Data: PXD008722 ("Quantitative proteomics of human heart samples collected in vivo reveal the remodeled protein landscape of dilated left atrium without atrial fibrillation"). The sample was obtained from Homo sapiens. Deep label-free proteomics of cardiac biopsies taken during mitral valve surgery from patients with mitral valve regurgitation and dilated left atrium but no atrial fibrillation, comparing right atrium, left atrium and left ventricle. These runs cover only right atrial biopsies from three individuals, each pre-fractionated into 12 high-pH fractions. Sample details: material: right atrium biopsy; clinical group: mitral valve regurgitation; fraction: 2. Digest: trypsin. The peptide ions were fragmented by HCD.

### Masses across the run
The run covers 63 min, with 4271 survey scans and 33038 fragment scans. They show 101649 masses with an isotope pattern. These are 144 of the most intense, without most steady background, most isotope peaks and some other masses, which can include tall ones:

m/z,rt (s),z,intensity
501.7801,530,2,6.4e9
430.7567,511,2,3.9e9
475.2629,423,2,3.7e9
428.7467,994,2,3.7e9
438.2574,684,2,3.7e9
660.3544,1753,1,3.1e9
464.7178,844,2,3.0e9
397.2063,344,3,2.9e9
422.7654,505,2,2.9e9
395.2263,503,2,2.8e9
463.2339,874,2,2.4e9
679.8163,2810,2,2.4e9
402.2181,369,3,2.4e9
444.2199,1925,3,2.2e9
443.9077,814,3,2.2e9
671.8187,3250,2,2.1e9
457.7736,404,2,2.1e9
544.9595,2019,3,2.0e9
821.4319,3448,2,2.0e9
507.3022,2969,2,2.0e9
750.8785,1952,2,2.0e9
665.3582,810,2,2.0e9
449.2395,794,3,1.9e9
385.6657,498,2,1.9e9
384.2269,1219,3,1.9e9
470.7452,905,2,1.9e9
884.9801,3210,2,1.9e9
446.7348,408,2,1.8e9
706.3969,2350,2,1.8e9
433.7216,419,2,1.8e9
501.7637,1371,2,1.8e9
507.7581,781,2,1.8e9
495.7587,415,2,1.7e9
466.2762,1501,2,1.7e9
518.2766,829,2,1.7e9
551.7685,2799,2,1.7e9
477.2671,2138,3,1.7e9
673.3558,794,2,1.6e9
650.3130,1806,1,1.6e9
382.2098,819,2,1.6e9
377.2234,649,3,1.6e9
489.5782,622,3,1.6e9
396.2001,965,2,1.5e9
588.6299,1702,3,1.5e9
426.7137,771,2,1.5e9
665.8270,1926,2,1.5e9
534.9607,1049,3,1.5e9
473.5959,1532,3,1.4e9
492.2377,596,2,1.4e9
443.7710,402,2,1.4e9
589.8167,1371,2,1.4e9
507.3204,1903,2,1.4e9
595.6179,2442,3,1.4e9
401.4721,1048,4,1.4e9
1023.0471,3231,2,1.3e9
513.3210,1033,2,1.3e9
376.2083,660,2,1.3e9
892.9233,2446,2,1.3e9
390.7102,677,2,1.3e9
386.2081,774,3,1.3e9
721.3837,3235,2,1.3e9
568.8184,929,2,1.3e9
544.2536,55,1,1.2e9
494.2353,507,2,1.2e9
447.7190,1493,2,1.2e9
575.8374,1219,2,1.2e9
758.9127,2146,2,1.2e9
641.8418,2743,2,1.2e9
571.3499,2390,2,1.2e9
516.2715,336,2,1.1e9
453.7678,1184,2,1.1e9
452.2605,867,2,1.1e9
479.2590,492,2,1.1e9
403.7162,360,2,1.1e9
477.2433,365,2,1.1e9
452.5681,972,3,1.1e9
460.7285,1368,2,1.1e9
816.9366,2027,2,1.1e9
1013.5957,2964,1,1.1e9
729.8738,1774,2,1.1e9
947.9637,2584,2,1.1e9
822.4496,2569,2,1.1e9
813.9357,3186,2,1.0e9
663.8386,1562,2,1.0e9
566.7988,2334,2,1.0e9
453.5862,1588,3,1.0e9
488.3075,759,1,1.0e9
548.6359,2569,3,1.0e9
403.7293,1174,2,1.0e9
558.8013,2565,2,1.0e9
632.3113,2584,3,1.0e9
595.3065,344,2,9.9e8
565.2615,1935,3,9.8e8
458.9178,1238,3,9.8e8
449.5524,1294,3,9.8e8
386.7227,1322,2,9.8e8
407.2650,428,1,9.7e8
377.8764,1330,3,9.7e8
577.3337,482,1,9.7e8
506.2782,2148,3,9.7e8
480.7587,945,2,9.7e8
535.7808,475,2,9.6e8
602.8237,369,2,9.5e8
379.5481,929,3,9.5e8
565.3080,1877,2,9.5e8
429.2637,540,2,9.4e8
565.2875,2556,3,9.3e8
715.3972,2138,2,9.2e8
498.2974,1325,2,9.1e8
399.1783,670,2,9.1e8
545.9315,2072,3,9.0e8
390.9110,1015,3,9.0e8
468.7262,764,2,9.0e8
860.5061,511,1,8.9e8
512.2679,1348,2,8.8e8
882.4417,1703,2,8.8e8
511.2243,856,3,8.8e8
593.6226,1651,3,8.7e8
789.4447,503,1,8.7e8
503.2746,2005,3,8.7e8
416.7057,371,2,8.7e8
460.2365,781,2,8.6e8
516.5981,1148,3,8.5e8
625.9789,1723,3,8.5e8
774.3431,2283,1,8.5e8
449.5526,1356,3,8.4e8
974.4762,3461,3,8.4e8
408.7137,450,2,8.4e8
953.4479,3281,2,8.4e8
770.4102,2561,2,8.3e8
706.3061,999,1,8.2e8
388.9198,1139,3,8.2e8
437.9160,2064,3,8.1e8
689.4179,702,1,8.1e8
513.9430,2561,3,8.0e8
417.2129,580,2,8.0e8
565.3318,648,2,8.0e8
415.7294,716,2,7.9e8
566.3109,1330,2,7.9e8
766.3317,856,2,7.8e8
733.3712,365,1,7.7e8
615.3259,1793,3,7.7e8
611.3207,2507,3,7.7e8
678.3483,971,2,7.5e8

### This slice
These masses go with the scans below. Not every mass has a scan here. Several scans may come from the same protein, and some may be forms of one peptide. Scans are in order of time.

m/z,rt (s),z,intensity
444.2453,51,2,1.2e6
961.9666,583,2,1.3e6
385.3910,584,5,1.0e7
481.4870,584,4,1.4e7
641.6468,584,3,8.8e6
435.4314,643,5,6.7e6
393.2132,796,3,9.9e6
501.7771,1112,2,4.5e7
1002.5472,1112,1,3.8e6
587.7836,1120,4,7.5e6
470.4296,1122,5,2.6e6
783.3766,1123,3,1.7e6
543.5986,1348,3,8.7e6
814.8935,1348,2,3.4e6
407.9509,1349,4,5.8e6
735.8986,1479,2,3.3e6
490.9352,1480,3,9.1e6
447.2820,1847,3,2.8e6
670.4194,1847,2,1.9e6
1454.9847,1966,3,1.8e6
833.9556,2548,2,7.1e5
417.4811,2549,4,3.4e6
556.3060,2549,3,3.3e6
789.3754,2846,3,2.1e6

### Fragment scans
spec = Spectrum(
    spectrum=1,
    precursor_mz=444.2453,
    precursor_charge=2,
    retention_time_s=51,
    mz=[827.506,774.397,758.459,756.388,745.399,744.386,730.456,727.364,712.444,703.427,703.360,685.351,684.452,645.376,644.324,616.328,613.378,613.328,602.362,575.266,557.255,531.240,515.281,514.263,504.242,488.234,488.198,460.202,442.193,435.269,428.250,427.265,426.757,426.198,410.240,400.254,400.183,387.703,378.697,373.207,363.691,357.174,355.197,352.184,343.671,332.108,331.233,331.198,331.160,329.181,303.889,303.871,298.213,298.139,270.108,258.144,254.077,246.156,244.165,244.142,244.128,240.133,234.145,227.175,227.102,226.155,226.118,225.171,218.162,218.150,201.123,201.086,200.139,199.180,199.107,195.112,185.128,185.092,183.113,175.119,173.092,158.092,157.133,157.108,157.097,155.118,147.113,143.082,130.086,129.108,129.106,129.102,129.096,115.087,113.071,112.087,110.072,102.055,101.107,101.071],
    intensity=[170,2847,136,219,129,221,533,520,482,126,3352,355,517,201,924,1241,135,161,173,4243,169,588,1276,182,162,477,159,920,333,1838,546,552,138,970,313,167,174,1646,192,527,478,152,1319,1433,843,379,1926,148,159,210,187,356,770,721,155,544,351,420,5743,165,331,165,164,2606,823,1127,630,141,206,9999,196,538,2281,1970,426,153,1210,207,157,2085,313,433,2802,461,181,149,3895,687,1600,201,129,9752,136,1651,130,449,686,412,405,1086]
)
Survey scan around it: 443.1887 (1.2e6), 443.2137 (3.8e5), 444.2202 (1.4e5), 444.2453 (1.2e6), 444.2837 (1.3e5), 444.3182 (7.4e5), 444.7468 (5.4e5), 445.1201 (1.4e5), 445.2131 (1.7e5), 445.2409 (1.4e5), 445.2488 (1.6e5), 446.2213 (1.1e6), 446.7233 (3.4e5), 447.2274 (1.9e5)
Annotation: imm K at 101.107; imm E at 102.055; y1-H2O at 129.102; y1-NH3 at 130.086; y1 at 147.113; a2 at 157.133; b2 at 185.128; y2-H2O at 226.155; y2 at 244.165; b5++ at 258.144; internal KSD at 331.160; internal SDE at 332.108; y6-NH3++ at 343.671; y6++ at 352.184; y3-H2O at 355.197; y3 at 373.207; y7-H2O++ at 378.697; y7++ at 387.703; b4 at 400.254; internal KSDE at 460.202; y4 at 488.234; b5 at 515.281; y5-H2O at 557.255; y5 at 575.266; a6 at 616.328; b6 at 644.324; y6-H2O at 685.351; y6 at 703.360; y7-H2O at 756.388; y7 at 774.397
Candidate peptides:
* LAKSDEPK [99%]
From: Histone H1.0 (H1-0, P07305)

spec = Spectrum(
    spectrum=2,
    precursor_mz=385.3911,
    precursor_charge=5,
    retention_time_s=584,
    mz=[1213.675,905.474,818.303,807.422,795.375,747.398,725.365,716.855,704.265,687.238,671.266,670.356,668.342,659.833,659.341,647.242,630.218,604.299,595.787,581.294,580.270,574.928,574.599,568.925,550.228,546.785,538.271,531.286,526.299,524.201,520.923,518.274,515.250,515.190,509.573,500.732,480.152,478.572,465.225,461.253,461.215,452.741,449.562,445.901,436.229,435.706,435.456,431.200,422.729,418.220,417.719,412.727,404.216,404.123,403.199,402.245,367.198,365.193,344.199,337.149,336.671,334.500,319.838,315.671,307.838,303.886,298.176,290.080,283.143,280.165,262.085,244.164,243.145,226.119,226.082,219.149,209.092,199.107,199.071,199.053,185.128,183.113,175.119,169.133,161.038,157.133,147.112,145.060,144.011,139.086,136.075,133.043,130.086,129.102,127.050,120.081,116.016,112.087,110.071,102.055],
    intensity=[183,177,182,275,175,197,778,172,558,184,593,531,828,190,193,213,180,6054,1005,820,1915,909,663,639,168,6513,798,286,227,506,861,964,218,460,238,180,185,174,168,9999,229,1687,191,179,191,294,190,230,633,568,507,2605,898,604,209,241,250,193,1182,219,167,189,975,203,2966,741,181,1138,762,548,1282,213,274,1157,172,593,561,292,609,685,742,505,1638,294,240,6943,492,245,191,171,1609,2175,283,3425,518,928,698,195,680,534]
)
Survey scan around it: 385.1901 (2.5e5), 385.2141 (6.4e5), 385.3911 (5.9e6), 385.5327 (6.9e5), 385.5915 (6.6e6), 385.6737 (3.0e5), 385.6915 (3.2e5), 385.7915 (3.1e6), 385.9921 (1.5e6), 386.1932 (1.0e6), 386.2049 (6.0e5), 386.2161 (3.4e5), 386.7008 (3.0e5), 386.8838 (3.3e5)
Annotation: imm E at 102.055; imm H at 110.071; imm R-NH3 at 112.087; imm C(cam) at 133.043; a2 at 157.133; y1 at 175.119; b2 at 185.128; internal NK at 243.145; internal C[Carbamidomethyl]E-CO at 262.085; internal C[Carbamidomethyl]E at 290.080; y7+++ at 307.838; y5++ at 344.199; y3 at 402.245; y10+++ at 403.199; internal C[Carbamidomethyl]EN at 404.123; y6-NH3++ at 404.216; y6++ at 412.727; y11+++ at 445.901; y7-NH3++ at 452.741; y7++ at 461.253; y8++ at 518.274; y4 at 531.286; y9-NH3++ at 538.271; y9++ at 546.785; y14+++ at 580.270; y10-NH3++ at 595.787; y10++ at 604.299; y11-H2O++ at 659.341; y11-NH3++ at 659.833; y11++ at 668.342; y5-NH3 at 670.356; y12-NH3++ at 716.855; y12++ at 725.365; y6-NH3 at 807.422
Candidate peptides:
* AIC[Carbamidomethyl]ENKN[Deamidated]GNPHRENLR [99%]
From: Angiogenin (ANG, P03950)

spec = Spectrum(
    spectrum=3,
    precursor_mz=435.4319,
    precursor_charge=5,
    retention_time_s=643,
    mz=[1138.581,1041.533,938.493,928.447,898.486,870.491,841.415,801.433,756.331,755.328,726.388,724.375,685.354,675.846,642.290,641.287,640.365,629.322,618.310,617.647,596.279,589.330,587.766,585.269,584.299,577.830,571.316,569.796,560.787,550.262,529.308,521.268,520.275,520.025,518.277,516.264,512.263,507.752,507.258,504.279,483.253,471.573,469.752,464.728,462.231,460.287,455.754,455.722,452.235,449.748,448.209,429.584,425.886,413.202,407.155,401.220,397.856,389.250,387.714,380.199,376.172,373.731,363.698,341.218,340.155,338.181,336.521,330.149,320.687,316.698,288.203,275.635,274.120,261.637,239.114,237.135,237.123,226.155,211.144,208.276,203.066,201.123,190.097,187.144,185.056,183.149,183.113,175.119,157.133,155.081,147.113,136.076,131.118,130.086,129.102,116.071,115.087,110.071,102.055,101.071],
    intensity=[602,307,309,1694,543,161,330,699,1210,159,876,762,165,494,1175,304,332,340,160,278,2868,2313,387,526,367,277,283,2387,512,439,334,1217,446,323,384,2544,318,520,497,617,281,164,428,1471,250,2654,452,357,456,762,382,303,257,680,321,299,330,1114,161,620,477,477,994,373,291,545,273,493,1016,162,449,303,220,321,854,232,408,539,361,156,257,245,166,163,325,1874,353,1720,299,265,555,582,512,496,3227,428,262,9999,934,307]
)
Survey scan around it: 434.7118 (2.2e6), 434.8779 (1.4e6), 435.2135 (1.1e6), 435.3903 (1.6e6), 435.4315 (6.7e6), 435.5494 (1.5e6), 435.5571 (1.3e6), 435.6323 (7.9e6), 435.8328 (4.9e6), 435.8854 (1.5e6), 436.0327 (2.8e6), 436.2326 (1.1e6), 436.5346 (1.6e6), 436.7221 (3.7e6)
Annotation: imm E at 102.055; imm H at 110.071; y1 at 175.119; internal VT-H2O at 183.113; internal PI-CO at 183.149; internal SD-H2O at 185.056; internal VT at 201.123; internal SD at 203.066; internal PI at 211.144; internal PK at 226.155; internal HV at 237.135; internal TH at 239.114; y2 at 288.203; internal THV at 338.181; y6++ at 363.698; internal THH at 376.172; y10+++ at 380.199; y3 at 389.250; internal PISD at 413.202; y11+++ at 425.886; b8++ at 449.748; y8-H2O++ at 455.722; y4 at 460.287; y8++ at 464.728; y12+++ at 471.573; b13+++ at 483.253; y9-H2O++ at 512.263; b9++ at 518.277; y9++ at 521.268; internal PISDH at 550.262; y10-H2O++ at 560.787; y10++ at 569.796; y5-H2O at 571.316; y5 at 589.330; y16+++ at 617.647; b13++ at 724.375; y6 at 726.388; y7 at 841.415; a8 at 870.491; b8 at 898.486; y8 at 928.447; y9 at 1041.533; y10 at 1138.581
Candidate peptides:
* PPKTHVTHHPISDHEATLR [60%]
* PPKTHVTHHPLSDHEATLR [35%]
Leucine and isoleucine cannot be told apart here.
From: HLA class I histocompatibility antigen, B alpha chain (HLA-B, P01889) (or a close relative)

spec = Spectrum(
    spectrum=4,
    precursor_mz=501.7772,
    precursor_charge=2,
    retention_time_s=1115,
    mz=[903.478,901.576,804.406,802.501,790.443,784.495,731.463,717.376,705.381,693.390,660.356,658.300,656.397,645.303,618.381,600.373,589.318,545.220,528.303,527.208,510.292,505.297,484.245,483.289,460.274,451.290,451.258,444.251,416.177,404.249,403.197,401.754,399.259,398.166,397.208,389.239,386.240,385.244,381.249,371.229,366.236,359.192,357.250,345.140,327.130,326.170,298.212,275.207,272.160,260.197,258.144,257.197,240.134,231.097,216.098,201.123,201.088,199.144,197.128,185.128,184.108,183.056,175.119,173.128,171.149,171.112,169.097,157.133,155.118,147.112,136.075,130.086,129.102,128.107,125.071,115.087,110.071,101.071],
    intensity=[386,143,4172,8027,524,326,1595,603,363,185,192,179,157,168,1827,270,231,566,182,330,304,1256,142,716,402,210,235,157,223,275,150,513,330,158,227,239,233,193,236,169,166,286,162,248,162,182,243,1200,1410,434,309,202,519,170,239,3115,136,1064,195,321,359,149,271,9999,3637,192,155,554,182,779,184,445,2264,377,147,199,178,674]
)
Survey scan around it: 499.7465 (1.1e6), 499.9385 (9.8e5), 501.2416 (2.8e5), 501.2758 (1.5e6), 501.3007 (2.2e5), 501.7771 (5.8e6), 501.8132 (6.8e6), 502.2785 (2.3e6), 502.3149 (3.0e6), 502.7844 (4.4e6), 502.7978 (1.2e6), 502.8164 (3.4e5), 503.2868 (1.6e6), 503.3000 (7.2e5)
Annotation: y1-H2O at 129.102; y1-NH3 at 130.086; y1 at 147.112; a2 at 171.149; b2 at 199.144; internal SGA at 216.098; y2 at 260.197; internal SGAE at 345.140; y7++ at 359.192; y3-H2O at 371.229; y3 at 389.239; y4 at 460.274; y5 at 589.318; y6 at 660.356; y7 at 717.376; y8 at 804.406; y9 at 903.478
Candidate peptides:
* VVSGAEAELK [99%]
From: Obscurin-like protein 1 (OBSL1, O75147)
Likely co-fragmented peptide: TVALLTEKK, charge 2, m/z 501.81; its peaks: b2 at 201.123; b3 at 272.160; y2 at 275.207; b4 at 385.244; y3 at 404.249; y4 at 505.297; y5 at 618.381; y6 at 731.463; y7 at 802.501; y8 at 901.576

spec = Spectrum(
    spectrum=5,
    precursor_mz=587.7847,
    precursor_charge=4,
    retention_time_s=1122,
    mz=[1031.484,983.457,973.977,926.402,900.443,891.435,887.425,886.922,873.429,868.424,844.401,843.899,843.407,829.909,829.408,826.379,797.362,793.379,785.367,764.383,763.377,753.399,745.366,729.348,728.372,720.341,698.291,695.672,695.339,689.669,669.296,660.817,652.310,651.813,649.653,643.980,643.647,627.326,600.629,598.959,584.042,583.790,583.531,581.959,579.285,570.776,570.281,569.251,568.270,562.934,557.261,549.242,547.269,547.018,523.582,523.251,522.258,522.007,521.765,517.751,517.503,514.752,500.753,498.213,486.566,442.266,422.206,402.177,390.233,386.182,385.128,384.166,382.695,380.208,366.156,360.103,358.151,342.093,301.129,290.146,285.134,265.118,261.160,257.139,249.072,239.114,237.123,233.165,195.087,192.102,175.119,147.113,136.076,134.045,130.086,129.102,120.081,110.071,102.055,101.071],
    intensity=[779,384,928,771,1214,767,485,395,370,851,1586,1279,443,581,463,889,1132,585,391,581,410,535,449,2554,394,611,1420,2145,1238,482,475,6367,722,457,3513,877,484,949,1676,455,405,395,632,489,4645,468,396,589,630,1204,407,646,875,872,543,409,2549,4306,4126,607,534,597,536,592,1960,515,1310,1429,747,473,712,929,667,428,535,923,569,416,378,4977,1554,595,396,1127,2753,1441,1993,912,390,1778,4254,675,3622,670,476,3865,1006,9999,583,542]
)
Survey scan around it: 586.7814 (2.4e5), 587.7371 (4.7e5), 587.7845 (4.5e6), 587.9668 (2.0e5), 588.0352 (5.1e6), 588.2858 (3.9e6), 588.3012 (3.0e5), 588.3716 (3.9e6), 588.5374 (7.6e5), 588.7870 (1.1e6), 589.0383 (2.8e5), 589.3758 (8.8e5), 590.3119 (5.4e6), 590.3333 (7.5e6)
Annotation: imm Q at 101.071; imm H at 110.071; imm F at 120.081; imm Y at 136.076; y1 at 175.119; internal FL-CO at 233.165; a2 at 237.123; internal TH at 239.114; internal HF-CO at 257.139; internal FL at 261.160; b2 at 265.118; internal HF at 285.134; y2 at 290.146; internal HY at 301.129; b3-H2O at 384.166; internal THF at 386.182; b3 at 402.177; y7++ at 422.206; y12+++ at 486.566; b8++ at 514.752; y18++++ at 547.018; y18++++ iso1 at 547.269; b4 at 549.242; y14+++ at 562.934; y10-H2O++ at 570.281; y10-NH3++ at 570.776; y10++ at 579.285; precursor-NH3++++ at 583.531; y15+++ at 600.629; y16+++ at 649.653; y11-H2O++ at 651.813; y11-NH3++ at 652.310; y11++ at 660.817; internal PQGRDD at 669.296; y17+++ at 695.339; y17+++ iso1 at 695.672; y12-H2O++ at 720.341; y12++ at 729.348; b6-H2O at 745.366; b6 at 763.377; y13++ at 793.379; y7-NH3 at 826.379; y7 at 843.407; y14++ at 843.899; y14++ iso1 at 844.401; b7-H2O at 873.429; b7 at 891.435; y15++ at 900.443; y16++ at 973.977
Candidate peptides:
* YTHFLTQHYDAKPQGRDDR [99%]
From: Angiogenin (ANG, P03950)

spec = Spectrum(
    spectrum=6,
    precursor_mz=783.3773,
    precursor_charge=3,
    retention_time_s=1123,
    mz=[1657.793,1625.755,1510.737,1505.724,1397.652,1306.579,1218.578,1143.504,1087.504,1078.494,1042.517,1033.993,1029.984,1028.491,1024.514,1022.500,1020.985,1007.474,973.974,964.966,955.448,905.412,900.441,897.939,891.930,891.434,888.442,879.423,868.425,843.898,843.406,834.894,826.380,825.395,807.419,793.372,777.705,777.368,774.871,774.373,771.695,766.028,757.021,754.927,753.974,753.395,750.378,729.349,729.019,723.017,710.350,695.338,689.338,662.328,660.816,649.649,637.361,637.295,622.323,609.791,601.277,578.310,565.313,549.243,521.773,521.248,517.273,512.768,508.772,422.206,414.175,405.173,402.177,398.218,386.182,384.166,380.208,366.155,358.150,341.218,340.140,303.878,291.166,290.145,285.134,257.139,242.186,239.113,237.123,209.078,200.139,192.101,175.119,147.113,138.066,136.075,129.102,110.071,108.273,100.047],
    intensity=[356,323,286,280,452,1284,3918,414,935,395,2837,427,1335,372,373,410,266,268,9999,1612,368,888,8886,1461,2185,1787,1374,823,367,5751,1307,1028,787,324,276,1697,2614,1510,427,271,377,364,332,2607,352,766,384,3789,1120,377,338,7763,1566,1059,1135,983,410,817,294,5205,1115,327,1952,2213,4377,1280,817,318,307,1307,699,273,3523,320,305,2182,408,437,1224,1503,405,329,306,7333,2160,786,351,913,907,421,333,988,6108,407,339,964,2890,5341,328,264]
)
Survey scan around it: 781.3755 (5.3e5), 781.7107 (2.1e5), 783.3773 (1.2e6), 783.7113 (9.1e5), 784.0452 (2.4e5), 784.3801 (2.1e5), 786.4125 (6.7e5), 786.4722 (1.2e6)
Same neutral mass as scan 5, at another charge and at about the same time. The peaks in common include scan 5's y11++, y12++, y13++, y14++, y15++, y16++, y16+++ and y17+++.
Annotation: imm H at 110.071; imm Y at 136.075; y1 at 175.119; internal AK at 200.139; a2 at 237.123; internal TH at 239.113; internal HF-CO at 257.139; internal HF at 285.134; y2 at 290.145; b3-H2O at 384.166; internal THF at 386.182; internal HFL at 398.218; b3 at 402.177; y3 at 405.173; y7++ at 422.206; y9-H2O++ at 512.768; a4 at 521.248; y9++ at 521.773; b4 at 549.243; y16+++ at 649.649; y11++ at 660.816; b5 at 662.328; y17+++ at 695.338; y18+++ at 729.019; y12++ at 729.349; precursor-H2O+++ at 777.368; precursor-NH3+++ at 777.705; y13++ at 793.372; y7-H2O at 825.395; y7-NH3 at 826.380; y14-H2O++ at 834.894; y7 at 843.406; y14++ at 843.898; b7 at 891.434; y15-NH3++ at 891.930; y15++ at 900.441; y16-H2O++ at 964.966; y16++ at 973.974; b17-H2O++ at 1020.985; b8 at 1028.491; b17++ at 1029.984; y17-NH3++ at 1033.993; b18-H2O++ at 1078.494; b18++ at 1087.504; b10 at 1306.579; b12 at 1505.724
Candidate peptides:
* YTHFLTQHYDAKPQGRDDR [99%]
From: Angiogenin (ANG, P03950)

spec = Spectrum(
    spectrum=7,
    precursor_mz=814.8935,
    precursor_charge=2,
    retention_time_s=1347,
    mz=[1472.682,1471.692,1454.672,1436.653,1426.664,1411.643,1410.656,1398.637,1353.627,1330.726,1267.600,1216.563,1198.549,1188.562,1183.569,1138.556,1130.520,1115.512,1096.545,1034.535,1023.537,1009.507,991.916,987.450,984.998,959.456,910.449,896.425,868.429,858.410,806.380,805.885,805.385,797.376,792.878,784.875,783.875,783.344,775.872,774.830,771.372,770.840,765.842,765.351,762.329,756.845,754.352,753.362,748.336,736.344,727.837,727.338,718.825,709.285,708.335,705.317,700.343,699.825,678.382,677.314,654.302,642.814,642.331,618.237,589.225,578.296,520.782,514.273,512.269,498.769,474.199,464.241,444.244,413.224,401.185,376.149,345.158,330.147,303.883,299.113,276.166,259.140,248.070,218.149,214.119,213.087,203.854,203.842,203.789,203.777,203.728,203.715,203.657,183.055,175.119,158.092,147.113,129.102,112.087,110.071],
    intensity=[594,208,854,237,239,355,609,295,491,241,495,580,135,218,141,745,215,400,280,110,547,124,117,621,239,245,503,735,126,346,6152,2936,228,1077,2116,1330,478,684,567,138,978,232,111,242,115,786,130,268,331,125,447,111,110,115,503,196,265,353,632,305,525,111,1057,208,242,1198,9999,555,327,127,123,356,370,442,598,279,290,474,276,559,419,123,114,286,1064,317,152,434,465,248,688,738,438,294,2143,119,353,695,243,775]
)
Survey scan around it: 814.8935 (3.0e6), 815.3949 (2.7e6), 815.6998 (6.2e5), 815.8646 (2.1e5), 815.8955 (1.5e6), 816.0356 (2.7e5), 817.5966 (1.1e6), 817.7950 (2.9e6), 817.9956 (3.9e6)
Annotation: imm H at 110.071; imm R-NH3 at 112.087; y1-NH3 at 158.092; y1 at 175.119; b2 at 214.119; y2-NH3 at 259.140; y2 at 276.166; b3 at 345.158; y3 at 413.224; y7++ at 464.241; b4 at 474.199; y8-NH3++ at 512.269; y4 at 514.273; y8++ at 520.782; y9++ at 578.296; b5 at 589.225; y5 at 642.331; y10++ at 642.814; b11++ at 677.314; y11-NH3++ at 699.825; y11++ at 708.335; b12-H2O++ at 718.825; b12++ at 727.837; y6-H2O at 753.362; y6-NH3 at 754.352; y12-NH3++ at 756.845; y12++ at 765.351; y6 at 771.372; precursor-H2O++ at 805.885; precursor-NH3++ at 806.380; b7 at 858.410; y7-NH3 at 910.449; a8 at 959.456; b8 at 987.450; y8-NH3 at 1023.537; b9 at 1115.512; y9-NH3 at 1138.556; a10 at 1188.562; b10-H2O at 1198.549; b10 at 1216.563; y10-NH3 at 1267.600; b11 at 1353.627; y11-NH3 at 1398.637; a12 at 1426.664; b12-H2O at 1436.653; b12 at 1454.672
Candidate peptides:
* VNMEDLREQTHTR [99%]
From: Septin-6 (SEPTIN6, Q14141) (or a close relative)

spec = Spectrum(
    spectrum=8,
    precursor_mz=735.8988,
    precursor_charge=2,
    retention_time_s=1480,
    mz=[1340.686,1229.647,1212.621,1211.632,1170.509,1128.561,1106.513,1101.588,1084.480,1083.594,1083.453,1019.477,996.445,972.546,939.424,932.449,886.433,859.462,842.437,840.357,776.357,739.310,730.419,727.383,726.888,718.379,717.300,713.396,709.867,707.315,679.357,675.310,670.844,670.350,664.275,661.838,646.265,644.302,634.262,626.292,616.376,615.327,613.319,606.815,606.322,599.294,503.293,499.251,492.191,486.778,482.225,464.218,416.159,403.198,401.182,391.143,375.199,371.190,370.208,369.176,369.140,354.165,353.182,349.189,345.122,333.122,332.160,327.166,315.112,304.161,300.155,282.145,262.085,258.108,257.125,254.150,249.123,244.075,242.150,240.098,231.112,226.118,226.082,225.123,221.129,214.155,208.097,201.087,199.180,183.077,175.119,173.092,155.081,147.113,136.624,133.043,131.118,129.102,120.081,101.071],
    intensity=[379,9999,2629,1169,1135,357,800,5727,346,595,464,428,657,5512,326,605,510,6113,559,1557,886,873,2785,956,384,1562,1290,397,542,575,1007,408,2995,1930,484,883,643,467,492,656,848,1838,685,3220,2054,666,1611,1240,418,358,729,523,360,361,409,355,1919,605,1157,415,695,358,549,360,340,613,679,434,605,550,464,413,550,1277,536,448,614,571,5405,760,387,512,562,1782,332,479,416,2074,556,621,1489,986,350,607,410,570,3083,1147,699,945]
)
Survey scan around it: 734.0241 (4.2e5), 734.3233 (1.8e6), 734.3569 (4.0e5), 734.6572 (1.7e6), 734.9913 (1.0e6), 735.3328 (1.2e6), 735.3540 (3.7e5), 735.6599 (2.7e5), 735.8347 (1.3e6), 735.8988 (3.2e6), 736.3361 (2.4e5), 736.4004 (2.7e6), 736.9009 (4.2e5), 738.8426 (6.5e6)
Annotation: imm Q at 101.071; internal AE-CO at 173.092; y1 at 175.119; internal AE-H2O at 183.077; internal AE at 201.087; a2 at 214.155; b2-NH3 at 225.123; internal QE-H2O at 240.098; b2 at 242.150; internal QQ at 257.125; internal QE at 258.108; y2 at 304.161; b3-NH3 at 353.182; b3 at 370.208; internal QEI at 371.190; y3 at 375.199; b4-NH3 at 482.225; y8++ at 486.778; b4 at 499.251; y4 at 503.293; y10-H2O++ at 606.322; y10-NH3++ at 606.815; y10++ at 615.327; y5 at 616.376; y11-H2O++ at 670.350; y11-NH3++ at 670.844; y11++ at 679.357; y6-NH3 at 713.396; precursor-H2O++ at 726.888; precursor-NH3++ at 727.383; y6 at 730.419; y7-NH3 at 842.437; y7 at 859.462; y8 at 972.546; y9 at 1101.588; y10-H2O at 1211.632; y10-NH3 at 1212.621; y10 at 1229.647; y11-NH3 at 1340.686
Candidate peptides:
* LQQEIENLKAER [99%]
From: Coiled-coil domain-containing protein 93 (CCDC93, Q567U6)

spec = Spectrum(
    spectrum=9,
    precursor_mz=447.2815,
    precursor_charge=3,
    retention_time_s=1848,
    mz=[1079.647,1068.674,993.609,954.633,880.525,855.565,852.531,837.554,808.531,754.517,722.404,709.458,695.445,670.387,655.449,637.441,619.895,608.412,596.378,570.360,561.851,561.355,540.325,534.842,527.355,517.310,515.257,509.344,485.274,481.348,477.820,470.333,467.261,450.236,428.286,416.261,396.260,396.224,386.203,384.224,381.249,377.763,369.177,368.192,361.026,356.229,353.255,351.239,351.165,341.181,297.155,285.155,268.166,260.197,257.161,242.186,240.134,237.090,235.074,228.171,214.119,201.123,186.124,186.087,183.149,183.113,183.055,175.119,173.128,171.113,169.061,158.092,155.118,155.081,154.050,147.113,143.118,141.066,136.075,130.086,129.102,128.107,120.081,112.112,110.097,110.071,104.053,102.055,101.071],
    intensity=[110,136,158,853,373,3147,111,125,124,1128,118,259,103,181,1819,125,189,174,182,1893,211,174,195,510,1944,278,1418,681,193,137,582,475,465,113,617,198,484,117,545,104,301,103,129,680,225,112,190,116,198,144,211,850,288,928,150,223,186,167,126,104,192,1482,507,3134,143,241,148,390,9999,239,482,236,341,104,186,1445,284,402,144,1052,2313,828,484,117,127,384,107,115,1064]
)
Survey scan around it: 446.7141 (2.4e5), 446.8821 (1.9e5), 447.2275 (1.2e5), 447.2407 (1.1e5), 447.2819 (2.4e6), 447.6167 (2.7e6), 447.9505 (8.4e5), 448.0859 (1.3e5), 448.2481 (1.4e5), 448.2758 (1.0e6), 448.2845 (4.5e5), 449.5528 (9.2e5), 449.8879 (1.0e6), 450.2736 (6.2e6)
Annotation: y1-H2O at 129.102; y1-NH3 at 130.086; internal VA-CO at 143.118; y1 at 147.113; internal GP at 155.081; internal AN-CO at 158.092; internal VA at 171.113; a2 at 173.128; b2-H2O at 183.113; internal AN at 186.087; internal KG at 186.124; b2 at 201.123; internal NV at 214.119; internal VK at 228.171; y2-H2O at 242.186; y2 at 260.197; internal GPI at 268.166; internal VAN at 285.155; b4-H2O at 368.192; b4-NH3 at 369.177; y7++ at 377.763; internal GPIL at 381.249; internal VANV at 384.224; b4 at 386.203; internal KGPI at 396.260; y8++ at 428.286; b5-H2O at 467.261; y4 at 470.333; y9++ at 477.820; b5 at 485.274; y5 at 527.355; y10++ at 534.842; y11-H2O++ at 561.355; y11-NH3++ at 561.851; y11++ at 570.360; y12++ at 619.895; y6 at 655.449; y7 at 754.517; y8-H2O at 837.554; y8 at 855.565; y9 at 954.633; y10 at 1068.674
Candidate peptides:
* TVANVTVKGPILK [99%]
From: Obscurin-like protein 1 (OBSL1, O75147)

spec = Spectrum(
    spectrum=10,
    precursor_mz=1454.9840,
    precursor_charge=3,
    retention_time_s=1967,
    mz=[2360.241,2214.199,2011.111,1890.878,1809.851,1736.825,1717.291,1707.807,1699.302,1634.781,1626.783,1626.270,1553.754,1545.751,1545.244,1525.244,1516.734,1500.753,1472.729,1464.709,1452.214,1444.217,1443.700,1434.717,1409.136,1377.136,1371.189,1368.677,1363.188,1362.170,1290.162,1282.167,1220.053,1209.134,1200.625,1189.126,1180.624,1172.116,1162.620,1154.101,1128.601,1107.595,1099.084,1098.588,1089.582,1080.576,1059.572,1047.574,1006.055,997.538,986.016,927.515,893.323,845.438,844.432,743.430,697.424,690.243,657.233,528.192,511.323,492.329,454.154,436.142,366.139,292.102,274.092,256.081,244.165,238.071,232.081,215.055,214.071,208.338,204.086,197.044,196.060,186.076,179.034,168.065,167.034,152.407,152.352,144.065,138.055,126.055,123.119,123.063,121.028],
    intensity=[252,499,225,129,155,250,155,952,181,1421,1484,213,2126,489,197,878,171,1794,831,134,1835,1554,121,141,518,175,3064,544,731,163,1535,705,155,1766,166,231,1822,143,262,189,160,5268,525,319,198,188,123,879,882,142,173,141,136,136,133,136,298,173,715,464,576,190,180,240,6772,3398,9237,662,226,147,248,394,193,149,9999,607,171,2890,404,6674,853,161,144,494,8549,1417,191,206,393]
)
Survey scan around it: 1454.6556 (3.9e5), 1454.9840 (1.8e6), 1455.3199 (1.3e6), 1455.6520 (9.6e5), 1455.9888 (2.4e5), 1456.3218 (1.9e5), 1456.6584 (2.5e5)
Annotation: HexNAc fragment at 138.055; HexNAc fragment at 144.065; HexNAc-2H2O at 168.065; HexNAc-H2O at 186.076; HexNAc at 204.086; y2 at 244.165; NeuAc-H2O at 274.092; NeuAc at 292.102; HexHexNAc at 366.139; b4 at 492.329; y5 at 511.323; Hex2HexNAc at 528.192; HexHexNAcNeuAc at 657.233; y7 at 697.424; b6 at 743.430; y9 at 927.515; Y0++ at 1006.055; Y1++ at 1107.595; Y1+Fuc++ at 1180.624; Y2++ at 1209.134; Y2+Fuc++ at 1282.167; Y3++ at 1290.162; Y4++ at 1371.189; Y5++ at 1452.214; Y0 at 2011.111; Y1 at 2214.199; Y1+Fuc at 2360.241
Candidate peptides:
* KLHINHNN[Glycan:HexNAc4Hex5Fuc1NeuAc2]LTESVGPLPK picked at isotope +1 [90%]
From: Lumican (LUM, P51884)

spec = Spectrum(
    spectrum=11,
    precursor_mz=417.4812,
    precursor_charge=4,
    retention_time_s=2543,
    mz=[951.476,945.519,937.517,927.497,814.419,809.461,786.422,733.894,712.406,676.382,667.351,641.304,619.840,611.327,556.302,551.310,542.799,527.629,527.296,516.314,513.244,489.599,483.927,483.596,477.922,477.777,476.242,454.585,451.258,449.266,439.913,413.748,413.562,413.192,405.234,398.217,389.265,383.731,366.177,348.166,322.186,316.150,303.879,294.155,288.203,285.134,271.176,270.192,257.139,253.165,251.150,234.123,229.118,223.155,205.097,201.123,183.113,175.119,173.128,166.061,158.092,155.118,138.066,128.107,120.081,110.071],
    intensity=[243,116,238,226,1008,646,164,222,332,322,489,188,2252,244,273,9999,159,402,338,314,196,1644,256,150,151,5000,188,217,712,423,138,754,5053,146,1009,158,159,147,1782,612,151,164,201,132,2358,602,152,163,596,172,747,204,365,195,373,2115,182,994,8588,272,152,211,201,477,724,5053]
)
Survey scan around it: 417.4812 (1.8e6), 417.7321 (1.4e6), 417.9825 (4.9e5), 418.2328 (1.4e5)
Annotation: imm H at 110.071; imm F at 120.081; y1-NH3 at 158.092; a2 at 173.128; y1 at 175.119; b2-H2O at 183.113; b2 at 201.123; internal FG at 205.097; internal LH-CO at 223.155; internal LD at 229.118; internal LH at 251.150; internal HF-CO at 257.139; y2-H2O at 270.192; y2-NH3 at 271.176; internal HF at 285.134; y2 at 288.203; b3 at 316.150; internal DLH at 366.177; internal LHF at 398.217; y7-NH3++ at 405.234; internal HFGA at 413.192; y11+++ at 413.562; y7++ at 413.748; y8++ at 449.266; y12+++ at 451.258; y9++ at 477.777; y13+++ at 489.599; internal DLHF at 513.244; y4 at 516.314; y14+++ at 527.296; y14+++ iso1 at 527.629; y10-NH3++ at 542.799; y10++ at 551.310; precursor+++ at 556.302; y11-NH3++ at 611.327; y11++ at 619.840; y12++ at 676.382; y6-NH3 at 712.406; y13++ at 733.894; y7-NH3 at 809.461; y9-NH3 at 937.517
Candidate peptides:
* SLDLHFGAPGRVELR [99%]
From: Obscurin-like protein 1 (OBSL1, O75147)

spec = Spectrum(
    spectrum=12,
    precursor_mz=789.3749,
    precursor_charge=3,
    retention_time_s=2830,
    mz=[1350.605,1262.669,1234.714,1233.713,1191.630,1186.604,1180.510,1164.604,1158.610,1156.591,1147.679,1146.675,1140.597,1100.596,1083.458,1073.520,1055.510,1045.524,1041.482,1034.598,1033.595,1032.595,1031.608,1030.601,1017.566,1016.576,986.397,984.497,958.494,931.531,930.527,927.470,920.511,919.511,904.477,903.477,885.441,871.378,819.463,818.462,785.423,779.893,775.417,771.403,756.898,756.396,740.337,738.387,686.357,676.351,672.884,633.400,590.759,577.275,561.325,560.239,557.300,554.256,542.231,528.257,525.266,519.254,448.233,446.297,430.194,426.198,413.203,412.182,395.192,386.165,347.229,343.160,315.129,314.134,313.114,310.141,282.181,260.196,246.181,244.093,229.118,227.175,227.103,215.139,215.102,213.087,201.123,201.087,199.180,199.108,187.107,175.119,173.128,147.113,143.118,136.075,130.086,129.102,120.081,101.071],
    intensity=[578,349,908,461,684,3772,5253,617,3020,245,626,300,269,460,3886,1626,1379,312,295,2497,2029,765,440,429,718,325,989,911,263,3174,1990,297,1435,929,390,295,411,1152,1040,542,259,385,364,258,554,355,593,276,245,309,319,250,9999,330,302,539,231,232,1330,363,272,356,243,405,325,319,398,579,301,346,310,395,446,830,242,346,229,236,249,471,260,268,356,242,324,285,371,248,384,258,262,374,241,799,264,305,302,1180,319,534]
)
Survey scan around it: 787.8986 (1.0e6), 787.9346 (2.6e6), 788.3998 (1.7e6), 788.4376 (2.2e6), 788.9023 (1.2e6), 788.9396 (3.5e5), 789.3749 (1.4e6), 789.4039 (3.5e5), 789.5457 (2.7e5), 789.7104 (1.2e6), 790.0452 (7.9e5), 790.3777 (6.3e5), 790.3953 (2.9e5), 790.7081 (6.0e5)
Annotation: imm Y at 136.075; y1 at 175.119; a2 at 201.123; internal PD at 213.087; b2 at 229.118; internal PPD at 310.141; y3 at 448.233; b10-H2O++ at 528.257; y8++ at 542.231; y4 at 577.275; y9++ at 590.759; b7-H2O at 738.387; y5 at 740.337; b7 at 756.396; y6 at 871.378; b8 at 885.441; y7 at 986.397; a10 at 1045.524; b10-H2O at 1055.510; b10 at 1073.520; y8 at 1083.458; a11 at 1158.610; y9 at 1180.510; b11 at 1186.604
Candidate peptides:
* LDGNRISETSLPPDMYEC[Carbamidomethyl]LR [99%]
From: Lumican (LUM, P51884)

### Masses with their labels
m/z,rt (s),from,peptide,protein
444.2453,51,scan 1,LAKSDEPK,H1-0
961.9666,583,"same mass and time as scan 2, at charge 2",AIC[Carbamidomethyl]ENKN[Deamidated]GNPHRENLR,ANG
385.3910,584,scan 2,AIC[Carbamidomethyl]ENKN[Deamidated]GNPHRENLR,ANG
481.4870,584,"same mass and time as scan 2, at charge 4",AIC[Carbamidomethyl]ENKN[Deamidated]GNPHRENLR,ANG
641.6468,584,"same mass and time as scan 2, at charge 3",AIC[Carbamidomethyl]ENKN[Deamidated]GNPHRENLR,ANG
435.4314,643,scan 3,PPKTHVTHHPISDHEATLR (I or L uncertain),HLA-B (or a close relative)
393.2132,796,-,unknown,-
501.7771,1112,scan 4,VVSGAEAELK,OBSL1
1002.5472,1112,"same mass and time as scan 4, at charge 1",VVSGAEAELK,OBSL1
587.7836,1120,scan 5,YTHFLTQHYDAKPQGRDDR,ANG
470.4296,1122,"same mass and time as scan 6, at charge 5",YTHFLTQHYDAKPQGRDDR,ANG
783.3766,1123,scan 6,YTHFLTQHYDAKPQGRDDR,ANG
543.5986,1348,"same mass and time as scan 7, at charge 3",VNMEDLREQTHTR,SEPTIN6 (or a close relative)
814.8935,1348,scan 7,VNMEDLREQTHTR,SEPTIN6 (or a close relative)
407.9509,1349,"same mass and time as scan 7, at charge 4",VNMEDLREQTHTR,SEPTIN6 (or a close relative)
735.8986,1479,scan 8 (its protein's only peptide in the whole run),LQQEIENLKAER,CCDC93 (rests on one peptide)
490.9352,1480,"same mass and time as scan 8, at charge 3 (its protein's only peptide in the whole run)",LQQEIENLKAER,CCDC93 (rests on one peptide)
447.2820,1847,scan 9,TVANVTVKGPILK,OBSL1
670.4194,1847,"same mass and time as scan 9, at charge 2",TVANVTVKGPILK,OBSL1
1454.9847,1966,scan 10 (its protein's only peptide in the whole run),KLHINHNN[Glycan:HexNAc4Hex5Fuc1NeuAc2]LTESVGPLPK picked at isotope +1,LUM (rests on one peptide)
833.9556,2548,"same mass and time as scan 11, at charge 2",SLDLHFGAPGRVELR,OBSL1
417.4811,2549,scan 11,SLDLHFGAPGRVELR,OBSL1
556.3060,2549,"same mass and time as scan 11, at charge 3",SLDLHFGAPGRVELR,OBSL1
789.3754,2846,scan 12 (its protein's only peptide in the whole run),LDGNRISETSLPPDMYEC[Carbamidomethyl]LR,LUM (rests on one peptide)

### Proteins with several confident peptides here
- Scans 2, 5 and 6: 2 peptides of Angiogenin (ANG, P03950). These scans cover residues 30-48 and 79-94 of its 147 residues.
- Scans 4, 9 and 11: 3 peptides of Obscurin-like protein 1 (OBSL1, O75147). These scans cover residues 23-32, 420-432 and 1088-1102 of its 1896 residues.
- Scans 10 and 12: 2 peptides of Lumican (LUM, P51884). These scans cover residues 120-137 and 311-330 of its 338 residues.